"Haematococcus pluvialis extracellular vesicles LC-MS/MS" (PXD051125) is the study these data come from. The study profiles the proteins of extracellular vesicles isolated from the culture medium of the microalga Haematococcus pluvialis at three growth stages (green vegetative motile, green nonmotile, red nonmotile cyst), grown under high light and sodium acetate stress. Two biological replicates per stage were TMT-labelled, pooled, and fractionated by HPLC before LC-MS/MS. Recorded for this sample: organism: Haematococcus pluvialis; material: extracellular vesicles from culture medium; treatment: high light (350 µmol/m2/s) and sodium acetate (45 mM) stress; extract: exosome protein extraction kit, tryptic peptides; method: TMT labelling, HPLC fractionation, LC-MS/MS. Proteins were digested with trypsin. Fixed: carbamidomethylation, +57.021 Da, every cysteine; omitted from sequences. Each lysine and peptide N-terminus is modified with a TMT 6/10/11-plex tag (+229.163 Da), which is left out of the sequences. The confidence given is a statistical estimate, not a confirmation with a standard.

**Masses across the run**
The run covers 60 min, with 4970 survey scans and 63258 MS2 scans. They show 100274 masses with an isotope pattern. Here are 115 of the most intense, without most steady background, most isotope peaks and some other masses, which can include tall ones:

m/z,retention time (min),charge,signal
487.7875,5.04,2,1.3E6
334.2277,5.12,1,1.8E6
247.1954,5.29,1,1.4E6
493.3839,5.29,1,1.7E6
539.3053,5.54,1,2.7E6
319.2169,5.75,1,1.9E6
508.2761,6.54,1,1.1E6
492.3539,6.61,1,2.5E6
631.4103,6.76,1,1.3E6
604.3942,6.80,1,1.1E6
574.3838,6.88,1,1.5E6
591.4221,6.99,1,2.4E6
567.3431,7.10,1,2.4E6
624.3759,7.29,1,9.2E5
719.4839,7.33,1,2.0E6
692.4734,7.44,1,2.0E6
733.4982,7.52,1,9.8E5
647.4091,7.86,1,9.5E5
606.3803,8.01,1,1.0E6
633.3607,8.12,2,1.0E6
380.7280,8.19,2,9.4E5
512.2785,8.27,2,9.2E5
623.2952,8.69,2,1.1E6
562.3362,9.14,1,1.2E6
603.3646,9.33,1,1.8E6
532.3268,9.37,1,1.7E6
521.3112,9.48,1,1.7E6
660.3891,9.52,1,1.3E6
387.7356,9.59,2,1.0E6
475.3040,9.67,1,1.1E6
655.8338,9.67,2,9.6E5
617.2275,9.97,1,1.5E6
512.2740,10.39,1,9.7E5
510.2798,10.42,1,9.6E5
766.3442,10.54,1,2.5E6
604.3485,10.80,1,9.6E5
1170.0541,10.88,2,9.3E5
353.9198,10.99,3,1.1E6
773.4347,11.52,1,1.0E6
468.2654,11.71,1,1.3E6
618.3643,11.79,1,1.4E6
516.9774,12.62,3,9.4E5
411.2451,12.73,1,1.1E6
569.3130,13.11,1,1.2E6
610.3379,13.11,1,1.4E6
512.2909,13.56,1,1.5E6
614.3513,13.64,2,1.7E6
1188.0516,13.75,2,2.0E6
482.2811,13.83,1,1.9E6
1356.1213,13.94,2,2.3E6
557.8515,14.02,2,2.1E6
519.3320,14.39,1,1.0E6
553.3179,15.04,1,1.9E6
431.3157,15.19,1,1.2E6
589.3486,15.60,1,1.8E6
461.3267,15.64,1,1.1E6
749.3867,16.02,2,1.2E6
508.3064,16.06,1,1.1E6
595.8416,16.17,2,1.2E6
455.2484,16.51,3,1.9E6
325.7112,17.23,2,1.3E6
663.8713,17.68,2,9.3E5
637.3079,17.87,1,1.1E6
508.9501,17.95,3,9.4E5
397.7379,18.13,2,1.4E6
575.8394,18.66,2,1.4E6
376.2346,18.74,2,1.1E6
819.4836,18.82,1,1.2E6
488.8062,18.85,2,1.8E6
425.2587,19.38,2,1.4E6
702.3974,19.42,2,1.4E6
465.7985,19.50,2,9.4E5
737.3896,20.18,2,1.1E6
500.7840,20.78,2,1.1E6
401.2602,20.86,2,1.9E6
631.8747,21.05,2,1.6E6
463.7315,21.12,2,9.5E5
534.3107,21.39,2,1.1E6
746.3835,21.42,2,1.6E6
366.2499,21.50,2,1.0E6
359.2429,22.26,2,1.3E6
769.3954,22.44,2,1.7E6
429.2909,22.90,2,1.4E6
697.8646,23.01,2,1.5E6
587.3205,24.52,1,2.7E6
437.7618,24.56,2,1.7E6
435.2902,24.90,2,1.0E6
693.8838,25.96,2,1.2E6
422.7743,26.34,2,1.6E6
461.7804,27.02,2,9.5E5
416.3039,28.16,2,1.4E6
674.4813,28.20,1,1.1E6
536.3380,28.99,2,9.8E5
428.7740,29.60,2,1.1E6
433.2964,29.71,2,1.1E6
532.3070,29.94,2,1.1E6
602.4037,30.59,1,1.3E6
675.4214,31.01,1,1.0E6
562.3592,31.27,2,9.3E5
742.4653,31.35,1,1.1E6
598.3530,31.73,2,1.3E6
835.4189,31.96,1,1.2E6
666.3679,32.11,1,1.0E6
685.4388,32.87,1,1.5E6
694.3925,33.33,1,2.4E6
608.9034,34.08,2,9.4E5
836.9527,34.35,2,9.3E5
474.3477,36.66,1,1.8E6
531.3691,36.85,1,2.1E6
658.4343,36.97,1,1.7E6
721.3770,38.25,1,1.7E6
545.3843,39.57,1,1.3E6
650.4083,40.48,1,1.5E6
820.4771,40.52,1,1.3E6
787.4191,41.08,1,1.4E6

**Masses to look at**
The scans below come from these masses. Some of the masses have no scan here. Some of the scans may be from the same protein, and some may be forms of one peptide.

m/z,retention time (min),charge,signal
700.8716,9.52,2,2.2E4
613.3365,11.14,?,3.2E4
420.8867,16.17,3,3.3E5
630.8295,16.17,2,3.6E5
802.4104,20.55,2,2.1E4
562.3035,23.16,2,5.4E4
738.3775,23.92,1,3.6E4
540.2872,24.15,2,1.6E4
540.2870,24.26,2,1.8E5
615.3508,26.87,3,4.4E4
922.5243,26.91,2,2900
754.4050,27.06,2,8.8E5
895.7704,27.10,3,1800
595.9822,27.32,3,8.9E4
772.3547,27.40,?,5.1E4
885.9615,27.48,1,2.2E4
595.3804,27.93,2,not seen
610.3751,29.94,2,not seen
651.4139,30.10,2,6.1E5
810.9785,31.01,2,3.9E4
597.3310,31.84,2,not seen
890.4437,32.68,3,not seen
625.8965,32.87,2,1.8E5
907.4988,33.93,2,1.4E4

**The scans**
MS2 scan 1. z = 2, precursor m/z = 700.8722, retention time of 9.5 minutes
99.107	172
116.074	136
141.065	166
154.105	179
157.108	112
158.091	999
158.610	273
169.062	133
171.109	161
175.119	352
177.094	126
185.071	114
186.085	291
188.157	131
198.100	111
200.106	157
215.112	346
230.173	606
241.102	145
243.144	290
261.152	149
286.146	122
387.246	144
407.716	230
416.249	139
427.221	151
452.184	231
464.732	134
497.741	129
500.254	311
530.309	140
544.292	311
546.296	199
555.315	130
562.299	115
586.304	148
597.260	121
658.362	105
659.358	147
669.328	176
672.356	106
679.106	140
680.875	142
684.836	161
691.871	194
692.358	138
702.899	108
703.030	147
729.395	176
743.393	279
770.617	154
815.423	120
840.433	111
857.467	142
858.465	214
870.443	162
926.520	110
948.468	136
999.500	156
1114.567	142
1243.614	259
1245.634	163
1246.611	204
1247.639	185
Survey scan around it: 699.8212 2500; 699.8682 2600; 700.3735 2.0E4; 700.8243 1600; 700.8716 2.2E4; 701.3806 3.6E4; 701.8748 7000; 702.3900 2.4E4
First choice: GQEQAAGGAVAGR (prob. 99%)
From: Uncharacterized protein (HaLaN_26023, A0A6A0A584, Haematococcus lacustris)
Fragment ions:
158.091 → y1-NH3
230.173 → cleaved tag
175.119 → y1
215.112 → y2-NH3
544.292 → b3
743.393 → b5
691.871 → parent-H2O 2+
729.395 → y9
200.106 → internal AAG
999.500 → b9
857.467 → y10
1114.567 → y12
530.309 → y6
692.358 → parent-NH3 2+
286.146 → y3-NH3
157.108 → y1-H2O
840.433 → y10-NH3
672.356 → b4
658.362 → y8

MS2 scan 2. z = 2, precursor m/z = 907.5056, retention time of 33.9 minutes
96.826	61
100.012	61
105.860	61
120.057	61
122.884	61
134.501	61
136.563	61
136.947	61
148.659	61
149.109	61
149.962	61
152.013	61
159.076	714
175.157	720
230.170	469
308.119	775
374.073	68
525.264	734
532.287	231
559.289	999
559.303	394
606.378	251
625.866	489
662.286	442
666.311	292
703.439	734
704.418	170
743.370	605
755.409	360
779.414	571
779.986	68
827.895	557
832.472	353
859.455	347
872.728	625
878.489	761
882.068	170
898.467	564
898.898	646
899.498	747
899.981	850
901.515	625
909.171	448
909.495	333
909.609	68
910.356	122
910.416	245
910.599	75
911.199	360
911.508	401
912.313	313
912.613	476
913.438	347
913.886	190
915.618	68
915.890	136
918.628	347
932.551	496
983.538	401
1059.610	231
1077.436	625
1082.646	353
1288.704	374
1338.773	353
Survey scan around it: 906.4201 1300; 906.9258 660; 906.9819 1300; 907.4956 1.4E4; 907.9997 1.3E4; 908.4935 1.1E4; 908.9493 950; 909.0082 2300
First choice: AEEPVQVEPVMK (prob. 40%); alternatively other (prob. 60%)
From: HATPase_c domain-containing protein (HaLaN_15454, A0A699ZGQ5, Haematococcus lacustris), if the peptide is right
Fragment ions:
559.289 → b3
703.439 → y4
230.170 → cleaved tag
755.409 → b5
832.472 → y5
606.378 → y3
1059.610 → y7

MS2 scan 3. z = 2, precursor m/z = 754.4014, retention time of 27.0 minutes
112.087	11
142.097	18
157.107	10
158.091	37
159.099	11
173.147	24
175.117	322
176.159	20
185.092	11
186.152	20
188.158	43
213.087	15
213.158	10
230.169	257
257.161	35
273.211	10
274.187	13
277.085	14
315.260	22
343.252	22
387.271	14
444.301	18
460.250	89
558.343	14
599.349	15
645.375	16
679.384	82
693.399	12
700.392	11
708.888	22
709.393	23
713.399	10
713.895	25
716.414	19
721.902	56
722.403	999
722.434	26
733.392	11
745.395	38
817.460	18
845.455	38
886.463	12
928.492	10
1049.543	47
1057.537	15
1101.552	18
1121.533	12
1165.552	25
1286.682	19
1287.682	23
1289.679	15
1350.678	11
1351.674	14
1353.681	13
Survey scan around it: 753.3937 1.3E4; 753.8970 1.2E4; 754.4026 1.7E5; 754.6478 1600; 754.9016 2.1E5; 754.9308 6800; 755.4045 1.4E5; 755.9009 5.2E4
First choice: LTNSAEM[Oxidation]EIVR (prob. 99%)
From: Actin (HaLaN_01339, A0A699Y915, Haematococcus lacustris)
Fragment ions:
722.403 → parent-CH4SO 2+
175.117 → y1
230.169 → cleaved tag
745.395 → parent-H2O 2+
845.455 → b6
158.091 → y1-NH3
257.161 → y2-NH3
1165.552 → y10
315.260 → a1
343.252 → b1
716.414 → b5
817.460 → a6
1101.552 → y10-CH4SO
444.301 → b2
645.375 → b4
599.349 → y5-CH4SO
1057.537 → b8-CH4SO
558.343 → b3
387.271 → y3
274.187 → y2
1121.533 → b8
886.463 → y8-CH4SO
112.087 → imm. R-NH3
928.492 → b7-CH4SO
157.107 → y1-H2O

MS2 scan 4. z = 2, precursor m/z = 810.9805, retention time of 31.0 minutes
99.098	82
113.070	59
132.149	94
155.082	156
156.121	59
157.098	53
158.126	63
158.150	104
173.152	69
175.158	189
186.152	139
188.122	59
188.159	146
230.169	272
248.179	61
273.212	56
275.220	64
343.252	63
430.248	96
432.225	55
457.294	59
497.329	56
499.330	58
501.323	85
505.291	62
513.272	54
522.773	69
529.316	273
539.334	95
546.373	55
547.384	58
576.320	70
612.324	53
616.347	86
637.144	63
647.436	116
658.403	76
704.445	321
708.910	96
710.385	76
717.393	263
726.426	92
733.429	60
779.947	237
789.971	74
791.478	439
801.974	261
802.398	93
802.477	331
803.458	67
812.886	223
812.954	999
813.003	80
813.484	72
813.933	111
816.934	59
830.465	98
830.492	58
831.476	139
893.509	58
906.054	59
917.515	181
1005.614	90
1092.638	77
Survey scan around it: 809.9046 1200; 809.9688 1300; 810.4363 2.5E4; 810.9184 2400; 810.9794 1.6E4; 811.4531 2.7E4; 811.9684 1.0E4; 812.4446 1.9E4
First choice: AEVSTLSGTGIK (prob. 99%)
From: Actin (HaLaN_01339, A0A699Y915, Haematococcus lacustris)
Fragment ions:
791.478 → y6
802.477 → parent-NH3 2+
704.445 → y5
529.316 → b3
230.169 → cleaved tag
717.393 → b5
801.974 → parent-H2O 2+
917.515 → b7
647.436 → y4
430.248 → b2
1005.614 → y8
616.347 → b4
501.323 → a3
1092.638 → y9
830.492 → b6
273.212 → a1
546.373 → y3

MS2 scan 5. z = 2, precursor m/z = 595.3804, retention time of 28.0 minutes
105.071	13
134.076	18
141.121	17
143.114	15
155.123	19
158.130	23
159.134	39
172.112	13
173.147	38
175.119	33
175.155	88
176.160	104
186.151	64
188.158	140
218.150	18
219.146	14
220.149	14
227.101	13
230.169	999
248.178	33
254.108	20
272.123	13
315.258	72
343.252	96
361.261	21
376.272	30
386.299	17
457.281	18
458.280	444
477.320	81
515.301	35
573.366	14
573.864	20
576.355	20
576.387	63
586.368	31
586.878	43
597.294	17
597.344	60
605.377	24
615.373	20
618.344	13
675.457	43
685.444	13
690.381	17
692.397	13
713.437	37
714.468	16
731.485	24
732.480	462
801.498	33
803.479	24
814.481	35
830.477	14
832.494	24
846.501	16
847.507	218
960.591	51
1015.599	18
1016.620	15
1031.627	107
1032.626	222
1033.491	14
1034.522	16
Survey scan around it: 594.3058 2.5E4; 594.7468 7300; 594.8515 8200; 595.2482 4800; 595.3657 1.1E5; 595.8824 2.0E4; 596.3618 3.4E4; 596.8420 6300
First choice: IDGVVTK (prob. 80%); alternatively other (prob. 20%)
From: Component of cytosolic 80S ribosome and 60S large subunit (HaLaN_14324, A0A699ZEQ7, Haematococcus lacustris), if the peptide is right
Fragment ions:
230.169 → cleaved tag
732.480 → y5
458.280 → b2
847.507 → y6
343.252 → b1
477.320 → y2
315.258 → a1
576.387 → y3
675.457 → y4
713.437 → b5
814.481 → b6
515.301 → b3
586.368 → parent-H2O 2+
376.272 → y1
714.468 → y5-H2O
830.477 → y6-NH3
685.444 → a5
272.123 → internal DGV

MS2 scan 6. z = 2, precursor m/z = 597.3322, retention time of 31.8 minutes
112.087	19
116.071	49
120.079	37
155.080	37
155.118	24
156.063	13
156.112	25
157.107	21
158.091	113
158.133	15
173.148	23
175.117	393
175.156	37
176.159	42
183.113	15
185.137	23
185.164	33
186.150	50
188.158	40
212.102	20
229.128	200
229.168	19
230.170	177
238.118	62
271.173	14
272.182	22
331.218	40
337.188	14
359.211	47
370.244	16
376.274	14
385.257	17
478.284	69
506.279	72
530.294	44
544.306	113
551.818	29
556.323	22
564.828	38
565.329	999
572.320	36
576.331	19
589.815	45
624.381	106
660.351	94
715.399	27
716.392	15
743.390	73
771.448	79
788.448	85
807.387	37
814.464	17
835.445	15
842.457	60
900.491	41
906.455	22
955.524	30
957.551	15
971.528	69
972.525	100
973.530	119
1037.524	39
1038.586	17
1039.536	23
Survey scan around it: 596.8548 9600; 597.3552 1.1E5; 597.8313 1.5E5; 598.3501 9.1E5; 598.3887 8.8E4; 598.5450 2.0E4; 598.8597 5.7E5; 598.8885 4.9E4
First choice: EFPGM[Oxidation]VLR (prob. 99%)
From: PsbP domain-containing protein (HaLaN_24090, A0A6A0A0Z0, Haematococcus lacustris)
Fragment ions:
565.329 → parent-CH4SO 2+
175.117 → y1
230.170 → cleaved tag
158.091 → y1-NH3
624.381 → y6-CH4SO
660.351 → b4
771.448 → y7-CH4SO
743.390 → b5-CH4SO
506.279 → b2
478.284 → a2
842.457 → b6-CH4SO
359.211 → b1
331.218 → a1
807.387 → b5
120.079 → imm. F
906.455 → b6
157.107 → y1-H2O
112.087 → imm. R-NH3
370.244 → y3-NH3
835.445 → y7
271.173 → y2-NH3

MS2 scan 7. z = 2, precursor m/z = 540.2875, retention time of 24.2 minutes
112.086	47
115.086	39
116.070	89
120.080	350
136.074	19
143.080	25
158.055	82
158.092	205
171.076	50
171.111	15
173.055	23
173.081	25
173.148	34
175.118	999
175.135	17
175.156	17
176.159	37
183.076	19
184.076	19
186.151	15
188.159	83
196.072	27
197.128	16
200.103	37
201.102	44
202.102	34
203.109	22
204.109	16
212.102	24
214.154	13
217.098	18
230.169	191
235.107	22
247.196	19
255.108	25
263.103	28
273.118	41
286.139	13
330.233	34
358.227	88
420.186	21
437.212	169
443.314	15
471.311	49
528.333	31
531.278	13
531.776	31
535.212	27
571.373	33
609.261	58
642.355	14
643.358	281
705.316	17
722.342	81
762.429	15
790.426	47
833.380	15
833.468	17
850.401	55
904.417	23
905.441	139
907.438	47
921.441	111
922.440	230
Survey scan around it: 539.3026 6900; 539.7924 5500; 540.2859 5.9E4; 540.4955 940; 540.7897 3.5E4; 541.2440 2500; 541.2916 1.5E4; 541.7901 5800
First choice: QLGDFDR (prob. 99%)
From: Aamy domain-containing protein (HaLaN_06055, A0A699YUP1, Haematococcus lacustris)
Fragment ions:
175.118 → y1
120.080 → imm. F
643.358 → b4
158.092 → y1-NH3
230.169 → cleaved tag
437.212 → y3
358.227 → b1
722.342 → y6
609.261 → y5
471.311 → b2
790.426 → b5
112.086 → imm. R-NH3
273.118 → y2-NH3
330.233 → a1
528.333 → b3
531.776 → parent-NH3 2+
263.103 → internal DF
535.212 → y4-NH3
173.055 → internal GD
235.107 → internal DF-CO
420.186 → y3-NH3
705.316 → y6-NH3
762.429 → a5
443.314 → a2
171.111 → internal LG
286.139 → internal LGD
531.278 → parent-H2O 2+

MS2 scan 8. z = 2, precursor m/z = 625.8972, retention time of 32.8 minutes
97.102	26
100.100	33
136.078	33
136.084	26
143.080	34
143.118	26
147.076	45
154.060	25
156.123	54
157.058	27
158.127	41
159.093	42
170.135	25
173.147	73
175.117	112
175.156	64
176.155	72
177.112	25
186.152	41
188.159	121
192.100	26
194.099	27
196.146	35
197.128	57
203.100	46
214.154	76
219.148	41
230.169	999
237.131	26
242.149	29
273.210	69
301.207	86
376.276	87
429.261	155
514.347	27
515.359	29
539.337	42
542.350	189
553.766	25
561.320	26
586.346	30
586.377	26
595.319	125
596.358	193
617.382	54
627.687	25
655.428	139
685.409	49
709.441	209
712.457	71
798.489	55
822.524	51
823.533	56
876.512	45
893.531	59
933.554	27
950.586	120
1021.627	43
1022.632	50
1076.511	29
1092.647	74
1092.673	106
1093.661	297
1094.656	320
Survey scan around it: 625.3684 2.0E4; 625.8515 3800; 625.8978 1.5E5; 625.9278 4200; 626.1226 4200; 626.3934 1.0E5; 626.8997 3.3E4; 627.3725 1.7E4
First choice: AQILGYK (prob. 99%)
From: Component of cytosolic 80S ribosome and 60S large subunit (HaLaN_14324, A0A699ZEQ7, Haematococcus lacustris)
Fragment ions:
230.169 → cleaved tag
709.441 → y4
596.358 → y3
542.350 → b3
429.261 → b2
655.428 → b4
950.586 → y6
376.276 → y1
301.207 → b1
712.457 → b5
273.210 → a1
617.382 → parent-NH3 2+
822.524 → y5
539.337 → y2
136.078 → imm. Y
514.347 → a3
933.554 → y6-NH3

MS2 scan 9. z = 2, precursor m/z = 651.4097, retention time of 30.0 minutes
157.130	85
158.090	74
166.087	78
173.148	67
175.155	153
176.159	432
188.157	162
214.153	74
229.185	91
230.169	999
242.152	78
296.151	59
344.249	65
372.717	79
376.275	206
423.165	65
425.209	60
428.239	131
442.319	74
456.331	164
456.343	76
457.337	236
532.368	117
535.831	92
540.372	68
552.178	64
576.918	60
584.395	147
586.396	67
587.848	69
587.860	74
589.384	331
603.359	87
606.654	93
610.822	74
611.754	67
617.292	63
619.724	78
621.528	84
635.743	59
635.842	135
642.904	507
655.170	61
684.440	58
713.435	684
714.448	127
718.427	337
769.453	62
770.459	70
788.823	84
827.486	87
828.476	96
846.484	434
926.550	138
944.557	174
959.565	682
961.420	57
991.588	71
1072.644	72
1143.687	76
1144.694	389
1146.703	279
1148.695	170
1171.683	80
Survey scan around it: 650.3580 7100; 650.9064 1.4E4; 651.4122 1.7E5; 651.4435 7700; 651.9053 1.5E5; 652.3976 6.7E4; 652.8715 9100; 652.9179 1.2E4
First choice: ILQEGGVK (prob. 99%)
From: Actin (HaLaN_01339, A0A699Y915, Haematococcus lacustris)
Fragment ions:
230.169 → cleaved tag
713.435 → b4
959.565 → y7
642.904 → parent-NH3 2+
846.484 → y6
718.427 → y5
589.384 → y4
376.275 → y1
584.395 → b3
926.550 → b7
532.368 → y3
828.476 → y6-H2O
827.486 → b6
456.343 → b2
770.459 → b5

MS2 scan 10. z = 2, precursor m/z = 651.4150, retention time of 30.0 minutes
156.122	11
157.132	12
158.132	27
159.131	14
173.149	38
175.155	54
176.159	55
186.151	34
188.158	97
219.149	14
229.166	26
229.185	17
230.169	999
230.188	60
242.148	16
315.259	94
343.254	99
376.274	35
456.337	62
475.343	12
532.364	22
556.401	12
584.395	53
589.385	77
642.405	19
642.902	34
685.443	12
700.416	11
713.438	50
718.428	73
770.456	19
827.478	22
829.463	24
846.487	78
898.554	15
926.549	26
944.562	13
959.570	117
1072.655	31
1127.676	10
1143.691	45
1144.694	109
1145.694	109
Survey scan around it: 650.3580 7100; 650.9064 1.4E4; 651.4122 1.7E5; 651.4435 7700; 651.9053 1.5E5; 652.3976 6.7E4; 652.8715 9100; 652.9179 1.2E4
The same precursor as scan 9 and at about the same time. Shared peaks include scan 9's b6, b7, y1, y3, y4, y5, y6 and y7.
First choice: ILQEGGVK (prob. 99%)
From: Actin (HaLaN_01339, A0A699Y915, Haematococcus lacustris)
Fragment ions:
230.169 → cleaved tag
959.570 → y7
343.254 → b1
315.259 → a1
846.487 → y6
589.385 → y4
718.428 → y5
456.337 → b2
584.395 → b3
713.438 → b4
376.274 → y1
642.902 → parent-NH3 2+
926.549 → b7
829.463 → y6-NH3
532.364 → y3
827.478 → b6
770.456 → b5
642.405 → parent-H2O 2+
898.554 → a7
556.401 → a3
475.343 → y2
685.443 → a4
700.416 → y5-H2O

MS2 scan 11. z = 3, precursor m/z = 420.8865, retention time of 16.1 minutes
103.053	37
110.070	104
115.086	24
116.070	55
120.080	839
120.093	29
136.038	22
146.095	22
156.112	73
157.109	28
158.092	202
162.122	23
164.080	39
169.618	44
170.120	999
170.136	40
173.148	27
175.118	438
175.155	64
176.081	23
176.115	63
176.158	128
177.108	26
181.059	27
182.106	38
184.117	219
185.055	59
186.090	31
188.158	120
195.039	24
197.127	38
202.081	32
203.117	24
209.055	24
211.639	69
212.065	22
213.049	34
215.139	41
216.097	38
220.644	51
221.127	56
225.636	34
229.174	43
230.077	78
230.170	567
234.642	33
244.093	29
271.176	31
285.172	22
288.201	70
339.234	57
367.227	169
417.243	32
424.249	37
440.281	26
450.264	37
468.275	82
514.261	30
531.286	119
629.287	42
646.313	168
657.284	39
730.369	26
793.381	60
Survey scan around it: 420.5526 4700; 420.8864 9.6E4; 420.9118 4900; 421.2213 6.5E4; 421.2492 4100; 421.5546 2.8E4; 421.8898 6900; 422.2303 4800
First choice: HTFDNELR (prob. 99%)
From: Actin (HaLaN_01339, A0A699Y915, Haematococcus lacustris)
Fragment ions:
120.080 → imm. F
230.170 → cleaved tag
175.118 → y1
184.117 → b1 2+
158.092 → y1-NH3
367.227 → b1
646.313 → y5
531.286 → y4
110.070 → imm. H
468.275 → b2
230.077 → internal DN
288.201 → y2
793.381 → y6
339.234 → a1
629.287 → y5-NH3
216.097 → internal NE-CO
450.264 → b2-H2O
225.636 → b2-H2O 2+
234.642 → b2 2+
202.081 → internal DN-CO
417.243 → y3
271.176 → y2-NH3
514.261 → y4-NH3
244.093 → internal NE
157.109 → y1-H2O
440.281 → a2
730.369 → b4

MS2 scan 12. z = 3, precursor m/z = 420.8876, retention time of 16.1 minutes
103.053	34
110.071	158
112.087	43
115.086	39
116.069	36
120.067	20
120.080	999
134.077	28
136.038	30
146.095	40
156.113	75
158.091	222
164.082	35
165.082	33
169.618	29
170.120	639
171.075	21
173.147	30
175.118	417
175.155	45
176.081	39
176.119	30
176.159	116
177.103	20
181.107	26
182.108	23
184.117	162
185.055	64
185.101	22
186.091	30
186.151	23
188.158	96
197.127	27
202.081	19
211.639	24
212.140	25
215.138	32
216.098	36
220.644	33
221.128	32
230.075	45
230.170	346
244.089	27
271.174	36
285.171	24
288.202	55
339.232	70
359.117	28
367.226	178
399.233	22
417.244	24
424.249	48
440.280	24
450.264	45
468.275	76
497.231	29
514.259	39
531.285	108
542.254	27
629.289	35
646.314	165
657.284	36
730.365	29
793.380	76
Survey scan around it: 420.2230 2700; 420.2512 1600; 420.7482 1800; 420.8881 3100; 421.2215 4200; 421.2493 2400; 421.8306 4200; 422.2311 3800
The same precursor as scan 11 and at about the same time. The peaks in common include scan 11's b2, b4, y1, y2, y3, y4, y5 and y6.
First choice: HTFDNELR (prob. 99%)
From: Actin (HaLaN_01339, A0A699Y915, Haematococcus lacustris)
Fragment ions:
120.080 → imm. F
175.118 → y1
230.170 → cleaved tag
158.091 → y1-NH3
367.226 → b1
646.314 → y5
184.117 → b1 2+
110.071 → imm. H
531.285 → y4
793.380 → y6
468.275 → b2
339.232 → a1
288.202 → y2
230.075 → internal DN
450.264 → b2-H2O
112.087 → imm. R-NH3
514.259 → y4-NH3
271.174 → y2-NH3
629.289 → y5-NH3
730.365 → b4
359.117 → internal DNE
417.244 → y3
440.280 → a2
399.233 → y3-H2O
202.081 → internal DN-CO

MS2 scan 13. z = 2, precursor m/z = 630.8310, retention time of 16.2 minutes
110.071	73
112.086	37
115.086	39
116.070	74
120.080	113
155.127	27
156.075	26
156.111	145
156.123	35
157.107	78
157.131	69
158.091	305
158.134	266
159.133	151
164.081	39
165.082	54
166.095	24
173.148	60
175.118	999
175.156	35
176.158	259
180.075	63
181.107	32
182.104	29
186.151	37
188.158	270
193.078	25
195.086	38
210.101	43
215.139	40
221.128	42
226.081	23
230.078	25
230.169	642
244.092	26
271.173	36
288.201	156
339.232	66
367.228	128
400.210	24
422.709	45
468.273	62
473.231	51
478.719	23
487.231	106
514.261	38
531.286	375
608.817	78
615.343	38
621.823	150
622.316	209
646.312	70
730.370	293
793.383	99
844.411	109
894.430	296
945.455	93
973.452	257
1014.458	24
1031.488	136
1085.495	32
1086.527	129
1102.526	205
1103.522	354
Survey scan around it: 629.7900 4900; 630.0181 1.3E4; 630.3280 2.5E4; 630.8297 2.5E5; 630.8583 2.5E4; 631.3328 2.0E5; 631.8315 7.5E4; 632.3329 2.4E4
The same neutral mass as scan 12, in a different charge state and at about the same time. Recurring here: scan 12's b1, b2, b4, y1, y2, y4, y5 and y6.
First choice: HTFDNELR (prob. 99%)
From: Actin (HaLaN_01339, A0A699Y915, Haematococcus lacustris)
Fragment ions:
175.118 → y1
230.169 → cleaved tag
531.286 → y4
158.091 → y1-NH3
894.430 → y7
730.370 → b4
973.452 → b6
622.316 → parent-NH3 2+
288.201 → y2
621.823 → parent-H2O 2+
1086.527 → b7
367.228 → b1
120.080 → imm. F
844.411 → b5
487.231 → b6 2+
793.383 → y6
945.455 → a6
157.107 → y1-H2O
110.071 → imm. H
646.312 → y5
339.232 → a1
468.273 → b2
422.709 → b5 2+
615.343 → b3
514.261 → y4-NH3
112.086 → imm. R-NH3
271.173 → y2-NH3
244.092 → internal NE
230.078 → internal DN
478.719 → b6-NH3 2+
226.081 → internal NE-H2O

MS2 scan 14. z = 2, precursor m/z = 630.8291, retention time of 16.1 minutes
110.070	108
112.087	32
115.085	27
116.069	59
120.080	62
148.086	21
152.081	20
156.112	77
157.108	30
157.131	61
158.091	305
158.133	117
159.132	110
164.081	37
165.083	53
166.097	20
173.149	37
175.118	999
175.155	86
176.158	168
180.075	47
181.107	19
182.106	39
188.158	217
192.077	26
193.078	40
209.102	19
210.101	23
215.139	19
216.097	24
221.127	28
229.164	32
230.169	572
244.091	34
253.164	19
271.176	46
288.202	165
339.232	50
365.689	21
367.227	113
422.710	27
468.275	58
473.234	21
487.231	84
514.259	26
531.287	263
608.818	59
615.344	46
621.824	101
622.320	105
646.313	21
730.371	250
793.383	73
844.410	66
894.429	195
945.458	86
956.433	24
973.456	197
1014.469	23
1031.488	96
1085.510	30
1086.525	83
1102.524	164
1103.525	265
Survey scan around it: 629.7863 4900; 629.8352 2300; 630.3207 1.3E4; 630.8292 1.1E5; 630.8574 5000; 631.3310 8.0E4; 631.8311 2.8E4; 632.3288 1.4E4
Same neutral mass as scan 12, in a different charge state and at about the same time. Recurring here: scan 12's b1, b2, b4, y1, y2, y4, y5 and y6.
First choice: HTFDNELR (prob. 99%)
From: Actin (HaLaN_01339, A0A699Y915, Haematococcus lacustris)
Fragment ions:
175.118 → y1
230.169 → cleaved tag
158.091 → y1-NH3
531.287 → y4
730.371 → b4
973.456 → b6
894.429 → y7
288.202 → y2
367.227 → b1
110.070 → imm. H
622.320 → parent-NH3 2+
621.824 → parent-H2O 2+
945.458 → a6
487.231 → b6 2+
1086.525 → b7
793.383 → y6
844.410 → b5
120.080 → imm. F
468.275 → b2
339.232 → a1
271.176 → y2-NH3
615.344 → b3
244.091 → internal NE
112.087 → imm. R-NH3
157.108 → y1-H2O
422.710 → b5 2+
514.259 → y4-NH3
956.433 → b6-NH3
216.097 → internal NE-CO
646.313 → y5
365.689 → b4 2+

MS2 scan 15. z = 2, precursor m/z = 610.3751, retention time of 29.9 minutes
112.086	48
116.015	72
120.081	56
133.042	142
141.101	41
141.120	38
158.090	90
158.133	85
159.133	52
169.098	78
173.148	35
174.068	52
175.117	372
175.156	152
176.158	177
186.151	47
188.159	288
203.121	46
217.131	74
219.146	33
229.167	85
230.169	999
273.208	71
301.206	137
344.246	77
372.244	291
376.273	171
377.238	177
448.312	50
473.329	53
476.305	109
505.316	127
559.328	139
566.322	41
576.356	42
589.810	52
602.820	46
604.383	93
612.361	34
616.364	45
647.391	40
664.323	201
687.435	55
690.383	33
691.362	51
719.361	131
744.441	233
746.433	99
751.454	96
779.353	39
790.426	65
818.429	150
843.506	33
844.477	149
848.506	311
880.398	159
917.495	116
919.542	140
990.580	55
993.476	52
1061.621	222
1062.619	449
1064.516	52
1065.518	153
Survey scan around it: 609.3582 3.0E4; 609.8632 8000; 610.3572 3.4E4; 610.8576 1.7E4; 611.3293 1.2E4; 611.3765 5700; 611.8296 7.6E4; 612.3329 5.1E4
First choice: AAPFVEK (prob. 85%); alternatively other (prob. 15%)
From: HATPase_c domain-containing protein (HaLaN_15454, A0A699ZGQ5, Haematococcus lacustris)
Fragment ions:
230.169 → cleaved tag
848.506 → y5
372.244 → b2
376.273 → y1
844.477 → b6
919.542 → y6
301.206 → b1
505.316 → y2
751.454 → y4
604.383 → y3
344.246 → a2
120.081 → imm. F
616.364 → b4

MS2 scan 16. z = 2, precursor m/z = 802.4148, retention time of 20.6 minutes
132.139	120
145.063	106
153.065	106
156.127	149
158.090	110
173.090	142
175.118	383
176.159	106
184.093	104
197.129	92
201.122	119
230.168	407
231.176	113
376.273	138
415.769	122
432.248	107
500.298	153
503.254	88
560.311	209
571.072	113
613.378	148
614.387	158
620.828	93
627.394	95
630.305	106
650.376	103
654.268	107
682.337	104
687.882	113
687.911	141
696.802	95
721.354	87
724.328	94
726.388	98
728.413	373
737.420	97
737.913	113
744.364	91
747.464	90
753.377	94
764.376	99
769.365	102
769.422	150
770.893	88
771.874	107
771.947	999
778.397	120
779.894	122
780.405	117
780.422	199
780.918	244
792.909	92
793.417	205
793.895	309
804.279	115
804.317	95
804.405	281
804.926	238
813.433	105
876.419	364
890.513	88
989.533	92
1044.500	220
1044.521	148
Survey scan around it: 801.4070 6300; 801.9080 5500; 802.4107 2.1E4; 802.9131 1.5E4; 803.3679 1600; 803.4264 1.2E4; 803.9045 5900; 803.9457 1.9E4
First choice: AGAALN[Deamidated]GGSDAGSGLR (prob. 65%); alternatively other (prob. 35%)
From: Cytoplasmic dynein heavy chain 1b (HaLaN_07465, A0A699YNM9, Haematococcus lacustris), if the peptide is right
Fragment ions:
230.168 → cleaved tag
175.118 → y1
728.413 → b6
876.419 → y10
793.895 → parent-NH3 2+
560.311 → y6
793.417 → parent-H2O 2+
500.298 → b4
613.378 → b5
1044.521 → b10
158.090 → y1-NH3
432.248 → y4
744.364 → y8-H2O

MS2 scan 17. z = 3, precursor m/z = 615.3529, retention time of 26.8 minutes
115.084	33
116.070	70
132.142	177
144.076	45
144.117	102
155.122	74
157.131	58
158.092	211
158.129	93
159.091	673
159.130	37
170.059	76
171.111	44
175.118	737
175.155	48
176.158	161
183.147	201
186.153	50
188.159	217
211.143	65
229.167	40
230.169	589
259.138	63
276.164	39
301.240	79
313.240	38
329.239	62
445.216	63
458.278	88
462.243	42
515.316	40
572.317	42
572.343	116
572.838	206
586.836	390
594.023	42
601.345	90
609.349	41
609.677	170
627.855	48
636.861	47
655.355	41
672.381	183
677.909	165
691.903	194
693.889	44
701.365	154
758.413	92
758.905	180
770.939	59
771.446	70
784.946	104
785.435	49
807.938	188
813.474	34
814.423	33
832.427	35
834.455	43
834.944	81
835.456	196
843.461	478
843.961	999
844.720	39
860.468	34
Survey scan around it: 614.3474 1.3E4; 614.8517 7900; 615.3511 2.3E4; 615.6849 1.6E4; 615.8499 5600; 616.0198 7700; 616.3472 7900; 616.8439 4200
First choice: VENENKPLWTR (prob. 99%)
From: HATPase_c domain-containing protein (HaLaN_15454, A0A699ZGQ5, Haematococcus lacustris)
Fragment ions:
175.118 → y1
159.091 → imm. W
230.169 → cleaved tag
586.836 → b6 2+
158.092 → y1-NH3
183.147 → internal PL-CO
835.456 → b10 2+
691.903 → b8 2+
672.381 → y5
609.677 → parent-NH3 3+
701.365 → b4
572.343 → y7 2+
784.946 → b9 2+
758.413 → y10 2+
601.345 → internal ENK
458.278 → b2
301.240 → a1
211.143 → internal PL
445.216 → y3-NH3
259.138 → y2-NH3
329.239 → b1
627.855 → y8-H2O 2+
636.861 → y8 2+
693.889 → y9 2+
572.317 → b3
462.243 → y3
655.355 → y5-NH3
609.349 → parent-H2O 3+
515.316 → y6 2+
276.164 → y2

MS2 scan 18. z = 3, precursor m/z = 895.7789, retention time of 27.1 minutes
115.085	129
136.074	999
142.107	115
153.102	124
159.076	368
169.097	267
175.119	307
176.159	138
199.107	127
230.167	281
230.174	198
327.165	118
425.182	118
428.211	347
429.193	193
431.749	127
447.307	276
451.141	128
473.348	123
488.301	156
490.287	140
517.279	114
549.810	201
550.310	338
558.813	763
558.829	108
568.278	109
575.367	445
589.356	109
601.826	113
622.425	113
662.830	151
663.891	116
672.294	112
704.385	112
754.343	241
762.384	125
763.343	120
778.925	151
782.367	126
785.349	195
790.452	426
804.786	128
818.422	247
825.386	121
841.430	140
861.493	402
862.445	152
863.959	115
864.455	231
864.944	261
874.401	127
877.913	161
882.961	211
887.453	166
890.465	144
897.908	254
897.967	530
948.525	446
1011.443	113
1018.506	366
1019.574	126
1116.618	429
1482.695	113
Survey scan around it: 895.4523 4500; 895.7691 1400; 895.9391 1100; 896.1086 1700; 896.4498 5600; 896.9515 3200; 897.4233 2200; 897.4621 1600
First choice: M[Oxidation]LVDGGAEYDDGTPASASQQAK (prob. 99%)
From: Cytochrome c domain-containing protein (HaLaN_16082, A0A699ZJM0, Haematococcus lacustris)
Fragment ions:
136.074 → imm. Y
558.813 → y9 2+
948.525 → y7
575.367 → y3
1116.618 → y9
790.452 → y5
861.493 → y6
159.076 → internal GT
1018.506 → b8
230.167 → cleaved tag
447.307 → y2
169.097 → internal PA
818.422 → b6
549.810 → y9-H2O 2+
490.287 → b2
451.141 → internal YDDG
199.107 → internal TP
1019.574 → y8
825.386 → y14-H2O 2+
327.165 → internal GTPA
704.385 → b4
589.356 → b3

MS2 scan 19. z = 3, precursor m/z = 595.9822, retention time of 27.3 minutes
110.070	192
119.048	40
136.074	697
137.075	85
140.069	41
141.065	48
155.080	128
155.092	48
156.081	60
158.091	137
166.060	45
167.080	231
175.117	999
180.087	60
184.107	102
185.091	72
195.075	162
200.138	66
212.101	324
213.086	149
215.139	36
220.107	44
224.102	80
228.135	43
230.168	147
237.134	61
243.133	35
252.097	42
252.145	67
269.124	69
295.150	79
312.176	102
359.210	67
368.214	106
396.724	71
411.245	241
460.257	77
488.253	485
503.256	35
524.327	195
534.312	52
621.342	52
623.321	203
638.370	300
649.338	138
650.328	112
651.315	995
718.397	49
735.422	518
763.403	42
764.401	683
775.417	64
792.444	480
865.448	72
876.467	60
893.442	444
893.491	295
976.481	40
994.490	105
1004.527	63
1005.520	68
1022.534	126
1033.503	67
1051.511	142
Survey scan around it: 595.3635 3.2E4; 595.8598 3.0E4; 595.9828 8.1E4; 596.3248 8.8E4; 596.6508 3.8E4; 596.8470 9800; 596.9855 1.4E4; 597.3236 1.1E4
First choice: EEYLETGPNIVHR (prob. 99%)
From: Actin (HaLaN_01339, A0A699Y915, Haematococcus lacustris)
Fragment ions:
175.117 → y1
651.315 → b3
136.074 → imm. Y
764.401 → b4
735.422 → y6
488.253 → b2
792.444 → y7
893.442 → b5
212.101 → internal PN
638.370 → y5
893.491 → y8
411.245 → y3
623.321 → a3
524.327 → y4
110.070 → imm. H
230.168 → cleaved tag
1051.511 → b7
158.091 → y1-NH3
155.080 → internal GP
1022.534 → y9
368.214 → y6 2+
994.490 → b6
312.176 → y2
184.107 → internal PN-CO
295.150 → y2-NH3
460.257 → a2
865.448 → a5
396.724 → y7 2+
269.124 → internal GPN
1033.503 → b7-H2O
359.210 → b1
200.138 → internal NI-CO
775.417 → y7-NH3
1004.527 → y9-H2O
237.134 → internal VH
876.467 → y8-NH3
621.342 → y5-NH3
718.397 → y6-NH3
228.135 → internal NI
976.481 → b6-H2O
215.139 → internal LE-CO
243.133 → internal LE
503.256 → y9-NH3 2+

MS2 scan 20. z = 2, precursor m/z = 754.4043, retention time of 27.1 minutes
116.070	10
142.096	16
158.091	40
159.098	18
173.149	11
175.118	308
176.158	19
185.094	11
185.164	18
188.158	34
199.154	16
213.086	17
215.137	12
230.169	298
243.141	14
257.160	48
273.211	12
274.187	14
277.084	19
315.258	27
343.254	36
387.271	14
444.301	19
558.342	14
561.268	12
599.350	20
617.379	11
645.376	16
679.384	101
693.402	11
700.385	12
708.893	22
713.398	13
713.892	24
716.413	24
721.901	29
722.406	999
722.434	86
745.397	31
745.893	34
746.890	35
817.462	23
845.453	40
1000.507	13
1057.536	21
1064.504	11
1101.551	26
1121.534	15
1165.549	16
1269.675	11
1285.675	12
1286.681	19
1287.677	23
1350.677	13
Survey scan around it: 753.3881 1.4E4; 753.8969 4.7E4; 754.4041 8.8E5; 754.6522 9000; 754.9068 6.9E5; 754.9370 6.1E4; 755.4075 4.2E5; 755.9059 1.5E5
The same precursor as scan 3 and at about the same time. The peaks in common include scan 3's b4, b5, b6, b8, y1, y2, y3 and y10.
First choice: LTNSAEM[Oxidation]EIVR (prob. 99%)
From: Actin (HaLaN_01339, A0A699Y915, Haematococcus lacustris)
Fragment ions:
722.406 → parent-CH4SO 2+
175.118 → y1
230.169 → cleaved tag
257.160 → y2-NH3
158.091 → y1-NH3
845.453 → b6
343.254 → b1
745.893 → parent-NH3 2+
745.397 → parent-H2O 2+
315.258 → a1
1101.551 → y10-CH4SO
716.413 → b5
817.462 → a6
1057.536 → b8-CH4SO
599.350 → y5-CH4SO
444.301 → b2
645.376 → b4
1165.549 → y10
1121.534 → b8
274.187 → y2
558.342 → b3
387.271 → y3
1000.507 → y9-CH4SO
617.379 → a4
1064.504 → y9

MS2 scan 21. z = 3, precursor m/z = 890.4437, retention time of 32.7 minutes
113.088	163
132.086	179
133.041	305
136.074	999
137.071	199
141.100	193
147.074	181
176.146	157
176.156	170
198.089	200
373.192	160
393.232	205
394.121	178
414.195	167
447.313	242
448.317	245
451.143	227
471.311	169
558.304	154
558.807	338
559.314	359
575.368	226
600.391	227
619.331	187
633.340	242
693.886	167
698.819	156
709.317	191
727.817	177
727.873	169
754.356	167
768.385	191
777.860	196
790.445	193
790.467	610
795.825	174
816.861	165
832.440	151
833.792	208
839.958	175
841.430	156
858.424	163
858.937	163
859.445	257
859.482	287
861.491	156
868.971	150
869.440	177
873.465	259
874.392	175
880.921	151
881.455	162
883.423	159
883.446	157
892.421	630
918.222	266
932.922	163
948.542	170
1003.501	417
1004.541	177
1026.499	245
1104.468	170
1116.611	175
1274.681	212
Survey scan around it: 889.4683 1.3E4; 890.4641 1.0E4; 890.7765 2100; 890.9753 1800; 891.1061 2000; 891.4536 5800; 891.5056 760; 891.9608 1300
Against scan 18, the neutral mass is about 16.01 Da lighter. Recurring here: scan 18's y2, y3, y5, y6, y7, y9 and y9 2+.
First choice: MLVDGGAEYDDGTPASASQQAK (prob. 90%)
From: Cytochrome c domain-containing protein (HaLaN_16082, A0A699ZJM0, Haematococcus lacustris)
Fragment ions:
136.074 → imm. Y
790.467 → y5
558.807 → y9 2+
873.465 → b7
447.313 → y2
451.143 → internal YDDG
575.368 → y3
1274.681 → y11
394.121 → internal YDD
1116.611 → y9
948.542 → y7
414.195 → internal PASAS
861.491 → y6

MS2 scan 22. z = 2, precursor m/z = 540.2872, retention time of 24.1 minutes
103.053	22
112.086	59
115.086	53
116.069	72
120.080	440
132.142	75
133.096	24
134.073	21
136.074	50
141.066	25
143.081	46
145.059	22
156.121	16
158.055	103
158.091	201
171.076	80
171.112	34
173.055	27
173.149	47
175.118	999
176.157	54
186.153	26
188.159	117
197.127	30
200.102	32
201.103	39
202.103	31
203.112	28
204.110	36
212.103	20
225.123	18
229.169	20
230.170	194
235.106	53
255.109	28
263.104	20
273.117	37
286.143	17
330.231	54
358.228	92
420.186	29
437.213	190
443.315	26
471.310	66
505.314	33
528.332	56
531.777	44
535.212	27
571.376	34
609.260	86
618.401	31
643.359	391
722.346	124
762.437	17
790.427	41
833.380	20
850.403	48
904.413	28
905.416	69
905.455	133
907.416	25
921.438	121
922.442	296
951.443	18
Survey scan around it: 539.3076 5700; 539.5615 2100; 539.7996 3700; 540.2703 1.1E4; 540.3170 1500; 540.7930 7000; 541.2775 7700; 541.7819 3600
Same precursor as scan 7 and at about the same time. The peaks in common include scan 7's b2, b3, b4, b5, y1, y3, y5 and y6.
First choice: QLGDFDR (prob. 98%)
From: Aamy domain-containing protein (HaLaN_06055, A0A699YUP1, Haematococcus lacustris)
Fragment ions:
175.118 → y1
120.080 → imm. F
643.359 → b4
158.091 → y1-NH3
230.170 → cleaved tag
437.213 → y3
905.455 → b6
722.346 → y6
358.228 → b1
609.260 → y5
471.310 → b2
112.086 → imm. R-NH3
528.332 → b3
330.231 → a1
235.106 → internal DF-CO
531.777 → parent-NH3 2+
790.427 → b5
273.117 → y2-NH3
171.112 → internal LG
420.186 → y3-NH3
173.055 → internal GD
535.212 → y4-NH3
443.315 → a2
145.059 → internal GD-CO
263.104 → internal DF
762.437 → a5

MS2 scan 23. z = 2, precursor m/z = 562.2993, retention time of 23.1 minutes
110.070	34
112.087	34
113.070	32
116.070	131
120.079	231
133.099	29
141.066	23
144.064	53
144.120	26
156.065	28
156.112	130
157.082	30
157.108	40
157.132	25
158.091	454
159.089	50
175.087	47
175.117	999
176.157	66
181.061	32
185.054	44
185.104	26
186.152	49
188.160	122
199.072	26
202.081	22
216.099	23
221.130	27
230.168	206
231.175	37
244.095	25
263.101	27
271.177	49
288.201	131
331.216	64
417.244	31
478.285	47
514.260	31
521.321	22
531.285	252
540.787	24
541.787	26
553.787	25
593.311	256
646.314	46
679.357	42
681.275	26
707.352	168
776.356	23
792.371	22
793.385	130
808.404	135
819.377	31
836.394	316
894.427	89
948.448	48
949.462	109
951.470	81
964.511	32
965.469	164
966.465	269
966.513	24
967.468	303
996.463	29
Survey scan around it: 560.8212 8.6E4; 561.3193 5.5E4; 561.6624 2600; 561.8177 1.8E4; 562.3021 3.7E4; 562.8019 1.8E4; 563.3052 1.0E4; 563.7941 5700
Against scan 11, the neutral mass is about 137.05 Da lighter. Shared peaks include scan 11's y1, y2, y3, y4, y5 and y6. Moved by the same mass: scan 11's b2 to 331.216 (b1 here), b4 to 593.311 (b3 here).
First choice: TFDNELR (prob. 99%)
From: Actin (HaLaN_01339, A0A699Y915, Haematococcus lacustris)
Fragment ions:
175.117 → y1
158.091 → y1-NH3
836.394 → b5
593.311 → b3
531.285 → y4
120.079 → imm. F
230.168 → cleaved tag
707.352 → b4
808.404 → a5
288.201 → y2
793.385 → y6
331.216 → b1
271.177 → y2-NH3
478.285 → b2
646.314 → y5
679.357 → a4
157.108 → y1-H2O
112.087 → imm. R-NH3
417.244 → y3
514.260 → y4-NH3
263.101 → internal FD
553.787 → parent-NH3 2+
776.356 → y6-NH3

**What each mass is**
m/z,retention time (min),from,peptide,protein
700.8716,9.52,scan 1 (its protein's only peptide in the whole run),GQEQAAGGAVAGR,Uncharacterized protein (A0A6A0A584) (rests on one peptide)
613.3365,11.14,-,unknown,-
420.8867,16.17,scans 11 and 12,HTFDNELR,Actin (A0A699Y915)
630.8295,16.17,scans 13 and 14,HTFDNELR,Actin (A0A699Y915)
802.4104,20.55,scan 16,AGAALN[Deamidated]GGSDAGSGLR (uncertain),"Cytoplasmic dynein heavy chain 1b (A0A699YNM9), if the peptide is right"
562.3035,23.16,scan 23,TFDNELR,Actin (A0A699Y915)
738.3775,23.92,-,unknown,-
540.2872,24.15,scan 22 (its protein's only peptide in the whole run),QLGDFDR,Aamy domain-containing protein (A0A699YUP1) (rests on one peptide)
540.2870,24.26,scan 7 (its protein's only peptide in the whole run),QLGDFDR,Aamy domain-containing protein (A0A699YUP1) (rests on one peptide)
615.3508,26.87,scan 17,VENENKPLWTR,HATPase_c domain-containing protein (A0A699ZGQ5)
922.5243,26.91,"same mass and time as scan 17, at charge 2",VENENKPLWTR,HATPase_c domain-containing protein (A0A699ZGQ5)
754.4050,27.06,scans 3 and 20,LTNSAEM[Oxidation]EIVR,Actin (A0A699Y915)
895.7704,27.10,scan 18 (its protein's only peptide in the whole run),M[Oxidation]LVDGGAEYDDGTPASASQQAK,Cytochrome c domain-containing protein (A0A699ZJM0) (rests on one peptide)
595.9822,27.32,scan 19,EEYLETGPNIVHR,Actin (A0A699Y915)
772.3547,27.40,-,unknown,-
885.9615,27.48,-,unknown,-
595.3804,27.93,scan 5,IDGVVTK (uncertain),"Component of cytosolic 80S ribosome and 60S large subunit (A0A699ZEQ7), if the peptide is right"
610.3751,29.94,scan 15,AAPFVEK,HATPase_c domain-containing protein (A0A699ZGQ5)
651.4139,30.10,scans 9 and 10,ILQEGGVK,Actin (A0A699Y915)
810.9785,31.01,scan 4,AEVSTLSGTGIK,Actin (A0A699Y915)
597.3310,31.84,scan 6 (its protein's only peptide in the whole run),EFPGM[Oxidation]VLR,PsbP domain-containing protein (A0A6A0A0Z0) (rests on one peptide)
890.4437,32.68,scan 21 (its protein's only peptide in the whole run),MLVDGGAEYDDGTPASASQQAK,Cytochrome c domain-containing protein (A0A699ZJM0) (rests on one peptide)
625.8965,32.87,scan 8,AQILGYK,Component of cytosolic 80S ribosome and 60S large subunit (A0A699ZEQ7)
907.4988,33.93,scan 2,AEEPVQVEPVMK (only a guess),"HATPase_c domain-containing protein (A0A699ZGQ5), if the peptide is right"

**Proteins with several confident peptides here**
- Scans 3, 4, 9, 10, 11, 12, 13, 14, 19, 20 and 23: 6 peptides of Actin (HaLaN_01339, A0A699Y915, Haematococcus lacustris). These scans cover residues 7-14, 111-129, 208-219 and 253-265 of its 268 residues.
- Scans 15 and 17: 2 peptides of HATPase_c domain-containing protein (HaLaN_15454, A0A699ZGQ5, Haematococcus lacustris). These scans cover residues 327-337 and 545-551 of its 753 residues. Scan 2 may belong here too.